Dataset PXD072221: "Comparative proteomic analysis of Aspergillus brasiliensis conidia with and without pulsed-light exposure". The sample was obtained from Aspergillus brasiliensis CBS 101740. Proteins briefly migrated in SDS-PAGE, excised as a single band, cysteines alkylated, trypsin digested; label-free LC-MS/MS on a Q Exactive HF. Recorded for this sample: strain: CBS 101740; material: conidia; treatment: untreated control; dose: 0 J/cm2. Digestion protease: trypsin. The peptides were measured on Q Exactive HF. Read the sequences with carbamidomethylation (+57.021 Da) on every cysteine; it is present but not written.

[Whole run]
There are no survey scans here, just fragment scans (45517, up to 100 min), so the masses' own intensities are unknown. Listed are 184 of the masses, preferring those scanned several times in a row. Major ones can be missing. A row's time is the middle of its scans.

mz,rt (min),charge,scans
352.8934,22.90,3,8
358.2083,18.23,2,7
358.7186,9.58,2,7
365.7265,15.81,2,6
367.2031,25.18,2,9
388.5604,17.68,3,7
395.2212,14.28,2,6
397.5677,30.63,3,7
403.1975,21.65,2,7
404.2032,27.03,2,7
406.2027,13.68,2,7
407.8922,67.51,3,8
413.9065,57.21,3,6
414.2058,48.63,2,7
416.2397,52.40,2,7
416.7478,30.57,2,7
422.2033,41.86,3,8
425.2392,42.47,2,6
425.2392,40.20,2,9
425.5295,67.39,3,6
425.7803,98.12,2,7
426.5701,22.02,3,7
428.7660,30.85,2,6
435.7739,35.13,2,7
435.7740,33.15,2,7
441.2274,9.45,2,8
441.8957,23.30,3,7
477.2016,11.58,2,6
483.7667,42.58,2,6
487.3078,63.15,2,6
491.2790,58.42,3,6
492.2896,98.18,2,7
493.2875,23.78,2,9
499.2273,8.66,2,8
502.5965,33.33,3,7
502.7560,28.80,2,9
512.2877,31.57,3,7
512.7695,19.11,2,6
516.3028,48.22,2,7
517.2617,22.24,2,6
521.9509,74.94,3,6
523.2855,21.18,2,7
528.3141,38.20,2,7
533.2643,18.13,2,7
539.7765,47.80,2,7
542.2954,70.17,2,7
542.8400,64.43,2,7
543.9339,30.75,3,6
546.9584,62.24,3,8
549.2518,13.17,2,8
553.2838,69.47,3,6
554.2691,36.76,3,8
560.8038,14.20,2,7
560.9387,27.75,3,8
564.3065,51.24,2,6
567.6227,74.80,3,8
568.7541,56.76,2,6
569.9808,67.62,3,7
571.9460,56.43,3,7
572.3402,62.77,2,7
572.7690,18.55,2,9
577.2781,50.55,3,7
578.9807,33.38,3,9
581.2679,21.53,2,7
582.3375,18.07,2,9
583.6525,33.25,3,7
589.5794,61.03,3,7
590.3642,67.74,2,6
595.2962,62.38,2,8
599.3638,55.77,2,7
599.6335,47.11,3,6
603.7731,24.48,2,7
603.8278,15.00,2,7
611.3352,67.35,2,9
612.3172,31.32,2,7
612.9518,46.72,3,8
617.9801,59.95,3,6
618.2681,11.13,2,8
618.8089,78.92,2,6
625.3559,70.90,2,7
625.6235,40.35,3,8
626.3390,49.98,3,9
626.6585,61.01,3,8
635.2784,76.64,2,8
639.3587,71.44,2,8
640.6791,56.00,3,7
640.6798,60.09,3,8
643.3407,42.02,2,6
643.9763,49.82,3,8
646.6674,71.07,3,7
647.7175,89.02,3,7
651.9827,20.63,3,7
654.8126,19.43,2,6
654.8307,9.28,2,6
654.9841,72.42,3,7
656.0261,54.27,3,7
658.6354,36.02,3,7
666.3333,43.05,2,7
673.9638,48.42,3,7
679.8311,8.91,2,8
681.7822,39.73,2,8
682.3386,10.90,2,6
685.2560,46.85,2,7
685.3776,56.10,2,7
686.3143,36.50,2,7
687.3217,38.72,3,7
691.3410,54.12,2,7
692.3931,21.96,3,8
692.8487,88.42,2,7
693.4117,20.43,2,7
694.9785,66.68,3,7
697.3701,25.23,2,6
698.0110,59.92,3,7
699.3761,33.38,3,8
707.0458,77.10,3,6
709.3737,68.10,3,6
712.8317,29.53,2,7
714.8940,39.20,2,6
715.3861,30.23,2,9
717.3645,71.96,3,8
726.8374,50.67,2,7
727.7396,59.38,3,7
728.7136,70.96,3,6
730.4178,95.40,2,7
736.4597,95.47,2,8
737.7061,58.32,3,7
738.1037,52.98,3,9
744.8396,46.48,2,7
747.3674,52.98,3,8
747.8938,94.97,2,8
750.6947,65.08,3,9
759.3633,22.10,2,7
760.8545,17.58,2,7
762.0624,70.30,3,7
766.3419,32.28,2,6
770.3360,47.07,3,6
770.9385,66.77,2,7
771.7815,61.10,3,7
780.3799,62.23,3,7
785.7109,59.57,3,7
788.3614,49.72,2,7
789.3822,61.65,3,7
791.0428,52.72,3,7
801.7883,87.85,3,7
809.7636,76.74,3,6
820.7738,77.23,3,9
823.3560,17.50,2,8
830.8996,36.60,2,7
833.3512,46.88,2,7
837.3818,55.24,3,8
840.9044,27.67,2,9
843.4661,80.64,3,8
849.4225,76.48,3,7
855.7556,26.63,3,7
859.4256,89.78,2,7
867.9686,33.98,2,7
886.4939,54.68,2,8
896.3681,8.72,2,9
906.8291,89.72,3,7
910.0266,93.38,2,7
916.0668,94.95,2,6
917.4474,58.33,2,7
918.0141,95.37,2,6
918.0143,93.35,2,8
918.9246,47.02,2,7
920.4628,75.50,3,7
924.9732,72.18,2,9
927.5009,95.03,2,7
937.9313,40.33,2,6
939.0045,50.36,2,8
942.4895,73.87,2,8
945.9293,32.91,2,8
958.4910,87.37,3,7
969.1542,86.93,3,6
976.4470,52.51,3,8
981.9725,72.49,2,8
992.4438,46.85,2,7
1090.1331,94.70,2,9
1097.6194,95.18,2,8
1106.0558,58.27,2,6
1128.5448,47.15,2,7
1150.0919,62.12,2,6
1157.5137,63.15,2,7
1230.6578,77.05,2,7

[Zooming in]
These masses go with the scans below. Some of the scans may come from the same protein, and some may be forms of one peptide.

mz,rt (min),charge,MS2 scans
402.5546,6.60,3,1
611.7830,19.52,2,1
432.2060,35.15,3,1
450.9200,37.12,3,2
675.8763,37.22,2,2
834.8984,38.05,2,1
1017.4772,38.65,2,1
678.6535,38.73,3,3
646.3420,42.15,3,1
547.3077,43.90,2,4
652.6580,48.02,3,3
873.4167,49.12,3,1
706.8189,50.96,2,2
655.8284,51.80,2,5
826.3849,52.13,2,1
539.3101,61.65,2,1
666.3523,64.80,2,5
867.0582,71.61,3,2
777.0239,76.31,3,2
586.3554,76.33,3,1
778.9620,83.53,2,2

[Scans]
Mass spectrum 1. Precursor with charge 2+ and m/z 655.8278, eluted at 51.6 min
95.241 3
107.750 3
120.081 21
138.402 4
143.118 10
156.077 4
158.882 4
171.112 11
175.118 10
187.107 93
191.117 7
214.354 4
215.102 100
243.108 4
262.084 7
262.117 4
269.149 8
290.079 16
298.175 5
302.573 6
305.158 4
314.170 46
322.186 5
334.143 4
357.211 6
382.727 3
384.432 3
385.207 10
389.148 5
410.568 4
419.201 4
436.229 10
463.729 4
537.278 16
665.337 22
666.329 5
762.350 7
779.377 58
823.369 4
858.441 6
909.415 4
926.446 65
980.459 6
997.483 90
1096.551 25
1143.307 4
Peptide: DVVAFNQTNFR [secure, 99%]
Interpreted peaks:
- 120.081: immonium F
- 143.118: int. VA-CO
- 171.112: int. VA
- 175.118: y1
- 187.107: a2
- 215.102: b2
- 243.108: int. NQ
- 262.117: int. FN
- 305.158: y2-NH3
- 314.170: b3
- 322.186: y2
- 357.211: a4
- 385.207: b4
- 419.201: y3-NH3
- 436.229: y3
- 463.729: y7^2
- 537.278: y4
- 665.337: y5
- 762.350: y6-NH3
- 779.377: y6
- 909.415: y7-NH3
- 926.446: y7
- 980.459: y8-NH3
- 997.483: y8
- 1096.551: y9

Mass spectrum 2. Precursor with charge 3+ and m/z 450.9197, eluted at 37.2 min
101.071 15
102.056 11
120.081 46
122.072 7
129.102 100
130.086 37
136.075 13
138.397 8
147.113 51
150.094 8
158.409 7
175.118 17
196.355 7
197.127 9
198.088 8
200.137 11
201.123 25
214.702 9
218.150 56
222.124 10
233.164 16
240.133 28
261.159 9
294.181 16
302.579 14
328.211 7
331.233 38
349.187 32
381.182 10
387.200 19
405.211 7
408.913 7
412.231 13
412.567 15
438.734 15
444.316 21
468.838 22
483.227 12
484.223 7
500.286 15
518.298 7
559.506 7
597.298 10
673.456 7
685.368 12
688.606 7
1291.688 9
Peptide: EKFLNM(+15.99)QLLAK [secure, 99%]
Interpreted peaks:
- 101.071: immonium Q
- 102.056: a1
- 120.081: immonium F
- 129.102: y1-H2O
- 130.086: y1-NH3
- 147.113: y1
- 200.137: y2-H2O
- 201.123: y2-NH3
- 218.150: y2
- 233.164: int. FL-CO
- 240.133: b2-H2O
- 261.159: int. FL
- 331.233: y3
- 381.182: b6-H2O^2
- 387.200: b3-H2O
- 405.211: b3
- 444.316: y4
- 500.286: b4-H2O
- 518.298: b4

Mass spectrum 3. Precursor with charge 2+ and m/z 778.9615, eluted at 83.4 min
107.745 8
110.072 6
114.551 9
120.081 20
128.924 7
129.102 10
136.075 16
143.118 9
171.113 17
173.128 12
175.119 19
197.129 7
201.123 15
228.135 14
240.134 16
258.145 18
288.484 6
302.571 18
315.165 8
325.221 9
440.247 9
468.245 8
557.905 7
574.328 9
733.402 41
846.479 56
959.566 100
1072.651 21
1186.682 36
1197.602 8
Peptide: VASLNILLTATVWR [secure, 99%]
Interpreted peaks:
- 143.118: a2
- 171.113: b2
- 173.128: int. SL-CO
- 175.119: y1
- 201.123: int. SL
- 228.135: int. LN
- 240.134: b3-H2O
- 258.145: b3
- 315.165: int. SLN
- 468.245: b5-NH3
- 733.402: y6
- 846.479: y7
- 959.566: y8
- 1072.651: y9
- 1186.682: y10

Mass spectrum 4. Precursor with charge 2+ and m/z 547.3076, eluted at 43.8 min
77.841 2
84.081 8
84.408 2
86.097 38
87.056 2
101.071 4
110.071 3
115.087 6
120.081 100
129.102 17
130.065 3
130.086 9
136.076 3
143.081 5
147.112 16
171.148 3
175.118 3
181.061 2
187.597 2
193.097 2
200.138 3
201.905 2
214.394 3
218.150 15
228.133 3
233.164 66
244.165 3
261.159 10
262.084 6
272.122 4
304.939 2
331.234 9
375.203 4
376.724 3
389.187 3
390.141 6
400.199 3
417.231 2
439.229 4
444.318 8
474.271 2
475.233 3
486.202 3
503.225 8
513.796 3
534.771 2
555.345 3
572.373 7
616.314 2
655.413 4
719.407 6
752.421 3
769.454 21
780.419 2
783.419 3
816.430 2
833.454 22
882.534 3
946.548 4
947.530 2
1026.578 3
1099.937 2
Relative to scan 2, this peptide measures about 257.14 Da lighter. The peaks in common include that scan's y1, y2, y3 and y4. Moved by the same mass: that scan's b4 to 261.159 (b2 here).
Peptide: FLNM(+15.99)QLLAK [secure, 99%]
Interpreted peaks:
- 84.081: immonium K-NH3
- 86.097: immonium L/I
- 87.056: immonium N
- 101.071: immonium Q
- 120.081: immonium F
- 129.102: y1-H2O
- 130.086: y1-NH3
- 147.112: y1
- 200.138: y2-H2O
- 218.150: y2
- 228.133: int. LN
- 233.164: a2
- 261.159: b2
- 262.084: int. NM(+15.99)
- 331.234: y3
- 375.203: b3
- 389.187: int. M(+15.99)QL
- 390.141: int. NM(+15.99)Q
- 417.231: y7^2
- 444.318: y4
- 503.225: int. LNM(+15.99)Q
- 555.345: y5-NH3
- 572.373: y5
- 655.413: y6-CH4SO
- 719.407: y6
- 769.454: y7-CH4SO
- 816.430: y7-NH3
- 833.454: y7
- 882.534: y8-CH4SO
- 946.548: y8

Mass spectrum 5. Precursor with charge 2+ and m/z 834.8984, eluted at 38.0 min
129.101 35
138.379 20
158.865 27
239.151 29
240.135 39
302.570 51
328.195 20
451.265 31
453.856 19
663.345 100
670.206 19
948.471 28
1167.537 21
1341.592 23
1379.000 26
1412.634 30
Peptide: QKAYDDGIDPDYIR [probable, 90%]
Interpreted peaks:
- 239.151: b2-H2O
- 240.135: b2-NH3
- 328.195: b3
- 451.265: y3
- 663.345: y5
- 948.471: y8
- 1341.592: y11
- 1412.634: y12

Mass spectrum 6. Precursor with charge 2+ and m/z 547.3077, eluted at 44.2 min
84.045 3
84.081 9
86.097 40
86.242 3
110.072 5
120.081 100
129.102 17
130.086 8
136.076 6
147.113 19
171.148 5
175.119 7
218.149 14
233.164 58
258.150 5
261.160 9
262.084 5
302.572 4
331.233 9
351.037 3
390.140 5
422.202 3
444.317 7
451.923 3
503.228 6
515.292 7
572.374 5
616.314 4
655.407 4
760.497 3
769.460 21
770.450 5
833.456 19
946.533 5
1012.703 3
The same precursor as scan 4 and at about the same time. The peaks in common include scan 4's b2, y1, y2, y3, y4, y5, y7 and y8.
Peptide: FLNM(+15.99)QLLAK [secure, 99%]
Interpreted peaks:
- 84.045: immonium Q-NH3
- 84.081: immonium K-NH3
- 86.097: immonium L/I
- 120.081: immonium F
- 129.102: y1-H2O
- 130.086: y1-NH3
- 147.113: y1
- 218.149: y2
- 233.164: a2
- 261.160: b2
- 262.084: int. NM(+15.99)
- 331.233: y3
- 390.140: int. NM(+15.99)Q
- 444.317: y4
- 503.228: int. LNM(+15.99)Q
- 572.374: y5
- 655.407: y6-CH4SO
- 769.460: y7-CH4SO
- 833.456: y7
- 946.533: y8

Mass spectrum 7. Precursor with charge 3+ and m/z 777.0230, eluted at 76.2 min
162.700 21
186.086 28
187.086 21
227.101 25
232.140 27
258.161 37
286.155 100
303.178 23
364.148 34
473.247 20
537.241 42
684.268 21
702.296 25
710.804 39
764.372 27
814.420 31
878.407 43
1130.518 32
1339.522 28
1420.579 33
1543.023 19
Peptide: VWLAEYFPEDSNGGNLSM(+15.99)AGR [probable, 90%]
Interpreted peaks:
- 227.101: int. PE
- 232.140: y2
- 258.161: a2
- 286.155: b2
- 303.178: y3
- 364.148: int. AEY
- 473.247: y5-CH4SO
- 537.241: y5
- 702.296: y14-NH3^2
- 710.804: y14^2
- 764.372: y7
- 878.407: y9
- 1130.518: y12-CH4SO

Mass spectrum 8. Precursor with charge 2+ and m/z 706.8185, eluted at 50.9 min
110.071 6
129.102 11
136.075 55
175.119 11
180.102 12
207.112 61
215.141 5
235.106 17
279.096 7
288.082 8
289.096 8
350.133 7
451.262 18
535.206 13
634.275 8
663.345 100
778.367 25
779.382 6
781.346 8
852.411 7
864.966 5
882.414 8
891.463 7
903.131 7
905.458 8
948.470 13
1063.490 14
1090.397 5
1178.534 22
Relative to scan 5, the neutral mass is about 256.16 Da lighter. The peaks in common include that scan's y3, y5 and y8.
Peptide: AYDDGIDPDYIR [secure, 99%]
Interpreted peaks:
- 136.075: immonium Y
- 175.119: y1
- 207.112: a2
- 235.106: b2
- 279.096: int. YD
- 288.082: int. DDG
- 350.133: b3
- 451.262: y3
- 663.345: y5
- 778.367: y6
- 891.463: y7
- 948.470: y8
- 1063.490: y9
- 1178.534: y10

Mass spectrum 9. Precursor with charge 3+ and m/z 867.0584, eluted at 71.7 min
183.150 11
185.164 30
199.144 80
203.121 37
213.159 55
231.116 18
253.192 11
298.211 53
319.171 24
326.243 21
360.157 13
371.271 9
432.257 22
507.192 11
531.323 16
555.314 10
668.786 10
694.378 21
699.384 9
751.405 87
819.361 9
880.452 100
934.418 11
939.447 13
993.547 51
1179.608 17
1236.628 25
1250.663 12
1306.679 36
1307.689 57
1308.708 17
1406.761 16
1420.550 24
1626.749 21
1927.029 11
Peptide: VMEM(+15.99)LSEHTCEGWLEGYVLSGR [secure, 99%]
Interpreted peaks:
- 185.164: int. VL-CO
- 203.121: a2
- 213.159: int. VL
- 231.116: b2
- 319.171: y3
- 360.157: b3
- 432.257: y4
- 507.192: b4
- 531.323: y5
- 694.378: y6
- 751.405: y7
- 880.452: y8
- 993.547: y9
- 1179.608: y10
- 1236.628: y11
- 1420.550: b12
- 1626.749: y14

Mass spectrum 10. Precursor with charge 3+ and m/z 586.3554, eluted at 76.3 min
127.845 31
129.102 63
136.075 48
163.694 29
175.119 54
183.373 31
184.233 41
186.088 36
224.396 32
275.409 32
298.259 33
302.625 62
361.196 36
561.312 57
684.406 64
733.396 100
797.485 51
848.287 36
Peptide: AKVASLNILLTATVWR selected as M+1 [probable, 90%]
Interpreted peaks:
- 175.119: y1
- 361.196: y2
- 561.312: y4
- 684.406: b7
- 733.396: y6
- 797.485: b8

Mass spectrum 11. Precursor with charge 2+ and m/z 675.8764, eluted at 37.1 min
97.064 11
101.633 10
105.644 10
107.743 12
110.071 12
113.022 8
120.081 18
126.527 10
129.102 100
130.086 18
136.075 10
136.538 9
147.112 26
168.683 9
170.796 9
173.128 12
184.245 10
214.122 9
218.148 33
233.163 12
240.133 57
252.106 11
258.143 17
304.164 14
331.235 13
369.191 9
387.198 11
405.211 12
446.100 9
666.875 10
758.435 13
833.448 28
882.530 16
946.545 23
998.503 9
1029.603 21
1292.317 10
The same neutral mass as scan 2, in a different charge state and at about the same time. The peaks in common include scan 2's b3, y1, y2 and y3.
Peptide: EKFLNM(+15.99)QLLAK [secure, 99%]
Interpreted peaks:
- 120.081: immonium F
- 129.102: y1-H2O
- 130.086: y1-NH3
- 147.112: y1
- 218.148: y2
- 240.133: b2-H2O
- 258.143: b2
- 331.235: y3
- 387.198: b3-H2O
- 405.211: b3
- 666.875: precursor-H2O^2
- 833.448: y7
- 946.545: y8
- 1029.603: y9-CH4SO

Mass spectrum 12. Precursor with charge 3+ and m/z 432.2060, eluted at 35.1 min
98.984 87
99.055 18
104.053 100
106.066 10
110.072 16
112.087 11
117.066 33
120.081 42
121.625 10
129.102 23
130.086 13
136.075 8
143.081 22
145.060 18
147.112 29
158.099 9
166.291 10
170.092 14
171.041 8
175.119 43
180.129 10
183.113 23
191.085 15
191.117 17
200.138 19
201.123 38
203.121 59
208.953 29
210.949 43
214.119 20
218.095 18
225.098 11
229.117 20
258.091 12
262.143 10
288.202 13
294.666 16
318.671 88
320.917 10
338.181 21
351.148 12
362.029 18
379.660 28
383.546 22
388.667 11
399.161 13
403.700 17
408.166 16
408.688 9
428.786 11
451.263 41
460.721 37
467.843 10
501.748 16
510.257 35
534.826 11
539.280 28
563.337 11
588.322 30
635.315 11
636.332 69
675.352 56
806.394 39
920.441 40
Peptide: GSMVNMSHYLR [secure, 99%]
Interpreted peaks:
- 104.053: immonium M
- 110.072: immonium H
- 112.087: immonium R-NH3
- 117.066: a2
- 136.075: immonium Y
- 145.060: b2
- 175.119: y1
- 258.091: b3-H2O
- 288.202: y2
- 294.666: y4^2
- 338.181: y5^2
- 403.700: y6^2
- 451.263: y3
- 460.721: y7^2
- 501.748: y8-NH3^2
- 510.257: y8^2
- 588.322: y4
- 675.352: y5
- 806.394: y6
- 920.441: y7

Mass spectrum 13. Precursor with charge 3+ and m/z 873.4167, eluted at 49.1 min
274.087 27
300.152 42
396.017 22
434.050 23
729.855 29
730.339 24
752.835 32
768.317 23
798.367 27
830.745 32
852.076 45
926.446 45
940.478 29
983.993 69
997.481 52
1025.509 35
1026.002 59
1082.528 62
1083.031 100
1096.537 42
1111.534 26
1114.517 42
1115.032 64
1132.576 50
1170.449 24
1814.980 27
Relative to scan 1, this peptide measures about 1307.59 Da heavier. The peaks in common include that scan's y7, y8 and y9.
Peptide: GSM(+15.99)VNM(+15.99)SHYLRDVVAFNQTNFR [probable, 90%]
Interpreted peaks:
- 274.087: b3-H2O
- 752.835: b13-H2O^2
- 852.076: precursor-CH4SO^3
- 926.446: y7
- 940.478: y15^2
- 983.993: y16^2
- 997.481: y8
- 1096.537: y9

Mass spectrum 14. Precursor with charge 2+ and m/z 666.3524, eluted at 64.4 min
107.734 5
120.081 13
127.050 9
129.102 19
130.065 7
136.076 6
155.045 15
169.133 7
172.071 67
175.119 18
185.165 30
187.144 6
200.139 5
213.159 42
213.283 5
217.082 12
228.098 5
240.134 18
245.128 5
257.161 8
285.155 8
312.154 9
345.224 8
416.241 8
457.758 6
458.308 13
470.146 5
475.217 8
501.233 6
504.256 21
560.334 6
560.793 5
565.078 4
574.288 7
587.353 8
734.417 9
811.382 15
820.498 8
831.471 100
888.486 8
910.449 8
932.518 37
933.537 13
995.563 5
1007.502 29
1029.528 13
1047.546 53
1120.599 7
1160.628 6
Peptide: GNIDTPFELAVR [secure, 99%]
Interpreted peaks:
- 120.081: immonium F
- 155.045: b2-NH3
- 172.071: b2
- 175.119: y1
- 217.082: int. DT
- 245.128: int. PF
- 257.161: a3
- 285.155: b3
- 345.224: y3
- 416.241: y7^2
- 457.758: y8-H2O^2
- 458.308: y4
- 475.217: int. TPFE
- 501.233: b5
- 587.353: y5
- 734.417: y6
- 831.471: y7
- 932.518: y8
- 1029.528: y9-H2O
- 1047.546: y9
- 1160.628: y10

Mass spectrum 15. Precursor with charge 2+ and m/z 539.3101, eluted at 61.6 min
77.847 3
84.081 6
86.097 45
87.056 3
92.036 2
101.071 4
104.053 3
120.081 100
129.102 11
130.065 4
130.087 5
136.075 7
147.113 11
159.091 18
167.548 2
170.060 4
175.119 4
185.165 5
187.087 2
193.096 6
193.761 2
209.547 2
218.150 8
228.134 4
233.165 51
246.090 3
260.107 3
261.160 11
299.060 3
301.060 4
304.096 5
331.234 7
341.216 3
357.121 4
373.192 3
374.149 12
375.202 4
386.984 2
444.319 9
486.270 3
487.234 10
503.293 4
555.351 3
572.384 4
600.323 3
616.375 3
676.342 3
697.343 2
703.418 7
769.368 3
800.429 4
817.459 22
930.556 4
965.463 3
Relative to scan 4, the neutral mass is about 15.99 Da lighter. The peaks in common include scan 4's b2, b3, y1, y2, y3 and y4. Moved by the same mass: that scan's y6 to 703.418, y7 to 817.459.
Peptide: FLNMQLLAK [secure, 99%]
Interpreted peaks:
- 84.081: immonium K-NH3
- 86.097: immonium L/I
- 87.056: immonium N
- 101.071: immonium Q
- 104.053: immonium M
- 120.081: immonium F
- 129.102: y1-H2O
- 130.087: y1-NH3
- 147.113: y1
- 218.150: y2
- 228.134: int. LN
- 233.165: a2
- 246.090: int. NM
- 260.107: int. MQ
- 261.160: b2
- 331.234: y3
- 373.192: int. MQL
- 374.149: int. NMQ
- 375.202: b3
- 444.319: y4
- 487.234: int. LNMQ
- 555.351: y5-NH3
- 703.418: y6
- 800.429: y7-NH3
- 817.459: y7

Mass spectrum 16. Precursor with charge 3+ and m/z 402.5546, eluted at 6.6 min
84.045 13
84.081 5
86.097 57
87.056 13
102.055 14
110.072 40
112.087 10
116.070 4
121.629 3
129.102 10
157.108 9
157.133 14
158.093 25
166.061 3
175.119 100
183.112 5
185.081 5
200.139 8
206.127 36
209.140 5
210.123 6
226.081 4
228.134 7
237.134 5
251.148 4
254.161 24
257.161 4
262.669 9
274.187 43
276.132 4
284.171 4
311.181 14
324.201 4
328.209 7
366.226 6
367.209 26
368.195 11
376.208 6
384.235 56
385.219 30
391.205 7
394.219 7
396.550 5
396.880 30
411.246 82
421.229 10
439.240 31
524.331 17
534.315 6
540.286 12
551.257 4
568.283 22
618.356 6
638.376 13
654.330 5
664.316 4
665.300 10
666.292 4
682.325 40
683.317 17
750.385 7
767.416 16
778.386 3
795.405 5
Peptide: RPGQENIHVR [secure, 99%]
Interpreted peaks:
- 84.045: immonium E-H2O
- 86.097: immonium L/I
- 87.056: immonium N
- 102.055: immonium E
- 110.072: immonium H
- 112.087: immonium R-NH3
- 157.108: y1-H2O
- 158.093: y1-NH3
- 175.119: y1
- 200.139: int. NI-CO
- 206.127: y3^2
- 228.134: int. NI
- 237.134: b2-NH3
- 251.148: int. IH
- 254.161: b2
- 257.161: y2-NH3
- 262.669: y4^2
- 274.187: y2
- 276.132: b5-NH3^2
- 311.181: b3
- 394.219: y3-NH3
- 396.550: precursor-H2O^3
- 396.880: precursor-NH3^3
- 411.246: y3
- 421.229: b4-H2O
- 439.240: b4
- 524.331: y4
- 540.286: a5
- 551.257: b5-NH3
- 568.283: b5
- 638.376: y5
- 654.330: a6
- 664.316: b6-H2O
- 665.300: b6-NH3
- 682.325: b6
- 750.385: y6-NH3
- 767.416: y6
- 778.386: b7-NH3
- 795.405: b7

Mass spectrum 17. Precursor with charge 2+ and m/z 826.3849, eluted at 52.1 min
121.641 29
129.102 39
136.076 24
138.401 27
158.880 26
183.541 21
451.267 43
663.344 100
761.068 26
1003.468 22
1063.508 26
Against scan 8, this peptide measures about 239.13 Da heavier. The peaks in common include scan 8's y3, y5 and y9.
Peptide: (-17.03)-QKAYDDGIDPDYIR [uncertain, 60%]
Interpreted peaks:
- 136.076: immonium Y
- 451.267: y3
- 663.344: y5
- 1063.508: y9

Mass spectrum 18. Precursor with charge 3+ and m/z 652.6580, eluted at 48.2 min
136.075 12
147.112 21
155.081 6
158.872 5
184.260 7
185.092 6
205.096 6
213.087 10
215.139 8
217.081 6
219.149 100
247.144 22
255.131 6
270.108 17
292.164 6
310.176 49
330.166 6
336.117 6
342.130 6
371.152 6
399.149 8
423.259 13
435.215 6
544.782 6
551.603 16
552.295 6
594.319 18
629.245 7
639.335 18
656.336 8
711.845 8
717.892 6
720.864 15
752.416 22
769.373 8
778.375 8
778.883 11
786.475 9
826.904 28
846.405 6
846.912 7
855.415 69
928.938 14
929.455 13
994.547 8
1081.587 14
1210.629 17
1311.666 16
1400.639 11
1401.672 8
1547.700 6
Peptide: VFGPDETESNKLSEIYK [secure, 99%]
Interpreted peaks:
- 136.075: immonium Y
- 147.112: y1
- 155.081: int. GP
- 185.092: int. PD-CO
- 205.096: int. FG
- 213.087: int. PD
- 217.081: int. ES
- 219.149: a2
- 247.144: b2
- 270.108: int. GPD
- 292.164: y2-H2O
- 310.176: y2
- 330.166: int. LSE
- 342.130: int. PDE
- 399.149: int. GPDE
- 423.259: y3
- 551.603: y14^3
- 552.295: y4
- 639.335: y5
- 656.336: y11^2
- 720.864: y12^2
- 752.416: y6
- 769.373: y13-H2O^2
- 778.375: y13^2
- 778.883: y13^2 13C
- 826.904: y14^2
- 846.405: y15-H2O^2
- 846.912: y15-H2O^2 13C
- 855.415: y15^2
- 928.938: y16^2
- 994.547: y8
- 1081.587: y9
- 1210.629: y10
- 1311.666: y11

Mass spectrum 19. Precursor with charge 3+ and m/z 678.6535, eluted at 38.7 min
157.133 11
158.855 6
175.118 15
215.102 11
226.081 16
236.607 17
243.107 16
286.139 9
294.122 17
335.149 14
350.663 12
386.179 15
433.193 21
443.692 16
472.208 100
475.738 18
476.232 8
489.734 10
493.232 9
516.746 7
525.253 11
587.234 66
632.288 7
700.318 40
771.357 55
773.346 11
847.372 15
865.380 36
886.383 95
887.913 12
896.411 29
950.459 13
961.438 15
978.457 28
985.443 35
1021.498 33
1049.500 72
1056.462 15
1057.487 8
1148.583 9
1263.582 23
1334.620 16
Peptide: NQTDRYSLAVDAIDHCR [secure, 99%]
Interpreted peaks:
- 175.118: y1
- 215.102: int. VD
- 226.081: b2-NH3
- 236.607: y3^2
- 243.107: b2
- 286.139: int. AVD
- 294.122: y4^2
- 335.149: y2
- 350.663: y5^2
- 386.179: y6^2
- 433.193: b7^2
- 443.692: y7^2
- 472.208: y3
- 489.734: b8^2
- 493.232: y8^2
- 516.746: b9-NH3^2
- 525.253: b9^2
- 587.234: y4
- 700.318: y5
- 771.357: y6
- 847.372: b7-H2O
- 865.380: b7
- 886.383: y7
- 887.913: y15-NH3^2
- 961.438: b8-NH3
- 978.457: b8
- 985.443: y8
- 1021.498: a9
- 1049.500: b9
- 1148.583: b10
- 1263.582: b11
- 1334.620: b12

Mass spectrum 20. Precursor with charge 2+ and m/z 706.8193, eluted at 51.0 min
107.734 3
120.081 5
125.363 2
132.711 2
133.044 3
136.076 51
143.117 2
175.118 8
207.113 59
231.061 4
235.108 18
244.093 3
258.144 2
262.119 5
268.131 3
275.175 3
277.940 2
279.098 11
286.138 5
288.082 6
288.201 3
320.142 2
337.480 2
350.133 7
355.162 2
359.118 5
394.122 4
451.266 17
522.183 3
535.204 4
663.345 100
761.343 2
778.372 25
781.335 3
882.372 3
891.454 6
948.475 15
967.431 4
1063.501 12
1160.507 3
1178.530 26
The same precursor as scan 8 and at about the same time. The peaks in common include scan 8's y1, y3, y5, y6, y7, y8, y9 and y10.
Peptide: AYDDGIDPDYIR [secure, 99%]
Interpreted peaks:
- 136.076: immonium Y
- 175.118: y1
- 207.113: a2
- 231.061: int. DD
- 235.108: b2
- 279.098: int. YD
- 286.138: int. DGI
- 288.082: int. DDG
- 288.201: y2
- 350.133: b3
- 394.122: int. YDD
- 451.266: y3
- 522.183: b5
- 663.345: y5
- 761.343: y6-NH3
- 778.372: y6
- 891.454: y7
- 948.475: y8
- 1063.501: y9
- 1160.507: y10-H2O
- 1178.530: y10

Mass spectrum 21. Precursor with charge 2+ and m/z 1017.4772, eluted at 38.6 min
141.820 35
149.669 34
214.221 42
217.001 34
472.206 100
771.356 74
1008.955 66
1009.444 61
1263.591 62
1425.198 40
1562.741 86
The same neutral mass as scan 19, at another charge and at about the same time. The peaks in common include scan 19's b11, y3 and y6.
Peptide: NQTDRYSLAVDAIDHCR [uncertain, 60%]
Interpreted peaks:
- 472.206: y3
- 771.356: y6
- 1008.955: precursor-NH3^2
- 1263.591: b11
- 1562.741: b14

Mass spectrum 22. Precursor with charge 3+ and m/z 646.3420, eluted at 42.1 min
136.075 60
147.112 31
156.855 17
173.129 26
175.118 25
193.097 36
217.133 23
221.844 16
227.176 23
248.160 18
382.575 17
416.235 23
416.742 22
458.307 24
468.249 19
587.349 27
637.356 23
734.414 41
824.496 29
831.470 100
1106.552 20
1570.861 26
Compared with scan 14, this peptide measures about 605.31 Da heavier. Shared peaks include scan 14's y1, y4, y5, y6, y7 and y7^2. Shifted by that mass: that scan's b5 to 1106.552 (b10 here).
Peptide: GYKEKGNIDTPFELAVR [probable, 90%]
Interpreted peaks:
- 136.075: immonium Y
- 175.118: y1
- 193.097: a2
- 416.235: y7^2
- 458.307: y4
- 587.349: y5
- 734.414: y6
- 831.470: y7
- 1106.552: b10

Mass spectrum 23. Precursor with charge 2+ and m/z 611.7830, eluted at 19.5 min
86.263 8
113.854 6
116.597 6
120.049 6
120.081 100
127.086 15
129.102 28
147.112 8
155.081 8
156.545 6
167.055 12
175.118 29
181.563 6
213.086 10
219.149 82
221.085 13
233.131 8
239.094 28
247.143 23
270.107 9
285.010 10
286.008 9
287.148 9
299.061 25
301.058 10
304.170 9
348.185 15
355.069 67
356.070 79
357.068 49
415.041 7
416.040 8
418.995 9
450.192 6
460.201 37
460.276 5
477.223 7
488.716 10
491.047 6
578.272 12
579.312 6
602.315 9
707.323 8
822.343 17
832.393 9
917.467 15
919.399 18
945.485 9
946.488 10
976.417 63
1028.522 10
Against scan 18, the neutral mass is about 733.40 Da lighter. The peaks in common include that scan's b2 and y1. Shifted by that mass, divided by the ion's charge: that scan's y9 to 348.185 (y3 here), y10 to 477.223 (y4 here), y11 to 578.272 (y5 here), y14^2 to 460.201 (y8^2 here), y15^2 to 488.716 (y9^2 here).
Peptide: VFGPDETESNK [secure, 99%]
Interpreted peaks:
- 120.081: immonium F
- 127.086: int. GP-CO
- 129.102: y1-H2O
- 147.112: y1
- 155.081: int. GP
- 213.086: int. PD
- 219.149: a2
- 247.143: b2
- 270.107: int. GPD
- 304.170: b3
- 348.185: y3
- 460.201: y8^2
- 477.223: y4
- 488.716: y9^2
- 578.272: y5
- 707.323: y6
- 822.343: y7
- 919.399: y8
- 976.417: y9

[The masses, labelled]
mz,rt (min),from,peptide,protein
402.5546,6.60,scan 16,RPGQENIHVR,Xylulose 5-phosphate/Fructose 6-phosphate phosphoketolase N-terminal domain-containing protein (A0A1L9U589)
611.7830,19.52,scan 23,VFGPDETESNK,Xylulose 5-phosphate/Fructose 6-phosphate phosphoketolase N-terminal domain-containing protein (A0A1L9U589)
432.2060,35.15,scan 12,GSMVNMSHYLR,Xylulose 5-phosphate/Fructose 6-phosphate phosphoketolase N-terminal domain-containing protein (A0A1L9U589)
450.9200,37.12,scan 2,EKFLNM(+15.99)QLLAK,Xylulose 5-phosphate/Fructose 6-phosphate phosphoketolase N-terminal domain-containing protein (A0A1L9U589)
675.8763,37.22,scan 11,EKFLNM(+15.99)QLLAK,Xylulose 5-phosphate/Fructose 6-phosphate phosphoketolase N-terminal domain-containing protein (A0A1L9U589)
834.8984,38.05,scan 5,QKAYDDGIDPDYIR,Xylulose 5-phosphate/Fructose 6-phosphate phosphoketolase N-terminal domain-containing protein (A0A1L9U589)
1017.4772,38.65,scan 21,NQTDRYSLAVDAIDHCR (uncertain),"Xylulose 5-phosphate/Fructose 6-phosphate phosphoketolase N-terminal domain-containing protein (A0A1L9U589), if the peptide is right"
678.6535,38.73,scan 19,NQTDRYSLAVDAIDHCR,Xylulose 5-phosphate/Fructose 6-phosphate phosphoketolase N-terminal domain-containing protein (A0A1L9U589)
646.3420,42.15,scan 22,GYKEKGNIDTPFELAVR,Xylulose 5-phosphate/Fructose 6-phosphate phosphoketolase N-terminal domain-containing protein (A0A1L9U589)
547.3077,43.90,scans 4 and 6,FLNM(+15.99)QLLAK,Xylulose 5-phosphate/Fructose 6-phosphate phosphoketolase N-terminal domain-containing protein (A0A1L9U589)
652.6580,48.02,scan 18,VFGPDETESNKLSEIYK,Xylulose 5-phosphate/Fructose 6-phosphate phosphoketolase N-terminal domain-containing protein (A0A1L9U589)
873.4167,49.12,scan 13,GSM(+15.99)VNM(+15.99)SHYLRDVVAFNQTNFR,Xylulose 5-phosphate/Fructose 6-phosphate phosphoketolase N-terminal domain-containing protein (A0A1L9U589)
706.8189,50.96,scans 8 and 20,AYDDGIDPDYIR,Xylulose 5-phosphate/Fructose 6-phosphate phosphoketolase N-terminal domain-containing protein (A0A1L9U589)
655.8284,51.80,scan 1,DVVAFNQTNFR,Xylulose 5-phosphate/Fructose 6-phosphate phosphoketolase N-terminal domain-containing protein (A0A1L9U589)
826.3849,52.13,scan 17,(-17.03)-QKAYDDGIDPDYIR (uncertain),"Xylulose 5-phosphate/Fructose 6-phosphate phosphoketolase N-terminal domain-containing protein (A0A1L9U589), if the peptide is right"
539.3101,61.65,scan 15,FLNMQLLAK,Xylulose 5-phosphate/Fructose 6-phosphate phosphoketolase N-terminal domain-containing protein (A0A1L9U589)
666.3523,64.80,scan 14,GNIDTPFELAVR,Xylulose 5-phosphate/Fructose 6-phosphate phosphoketolase N-terminal domain-containing protein (A0A1L9U589)
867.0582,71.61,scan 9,VMEM(+15.99)LSEHTCEGWLEGYVLSGR,Xylulose 5-phosphate/Fructose 6-phosphate phosphoketolase N-terminal domain-containing protein (A0A1L9U589)
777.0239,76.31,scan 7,VWLAEYFPEDSNGGNLSM(+15.99)AGR,Xylulose 5-phosphate/Fructose 6-phosphate phosphoketolase N-terminal domain-containing protein (A0A1L9U589)
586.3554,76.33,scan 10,AKVASLNILLTATVWR selected as M+1,Xylulose 5-phosphate/Fructose 6-phosphate phosphoketolase N-terminal domain-containing protein (A0A1L9U589)
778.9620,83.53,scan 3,VASLNILLTATVWR,Xylulose 5-phosphate/Fructose 6-phosphate phosphoketolase N-terminal domain-containing protein (A0A1L9U589)

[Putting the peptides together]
- Scans 1, 2, 3, 4, 5, 6, 7, 8, 9, 10, 11, 12, 13, 14, 15, 16, 18, 19, 20, 22 and 23: 17 peptides of Xylulose 5-phosphate/Fructose 6-phosphate phosphoketolase N-terminal domain-containing protein (ASPBRDRAFT_137379, A0A1L9U589). These scans cover residues 412-450, 455-497, 532-547, 723-766 and 777-801 of its 815 residues. Scans 17 and 21 may belong here too.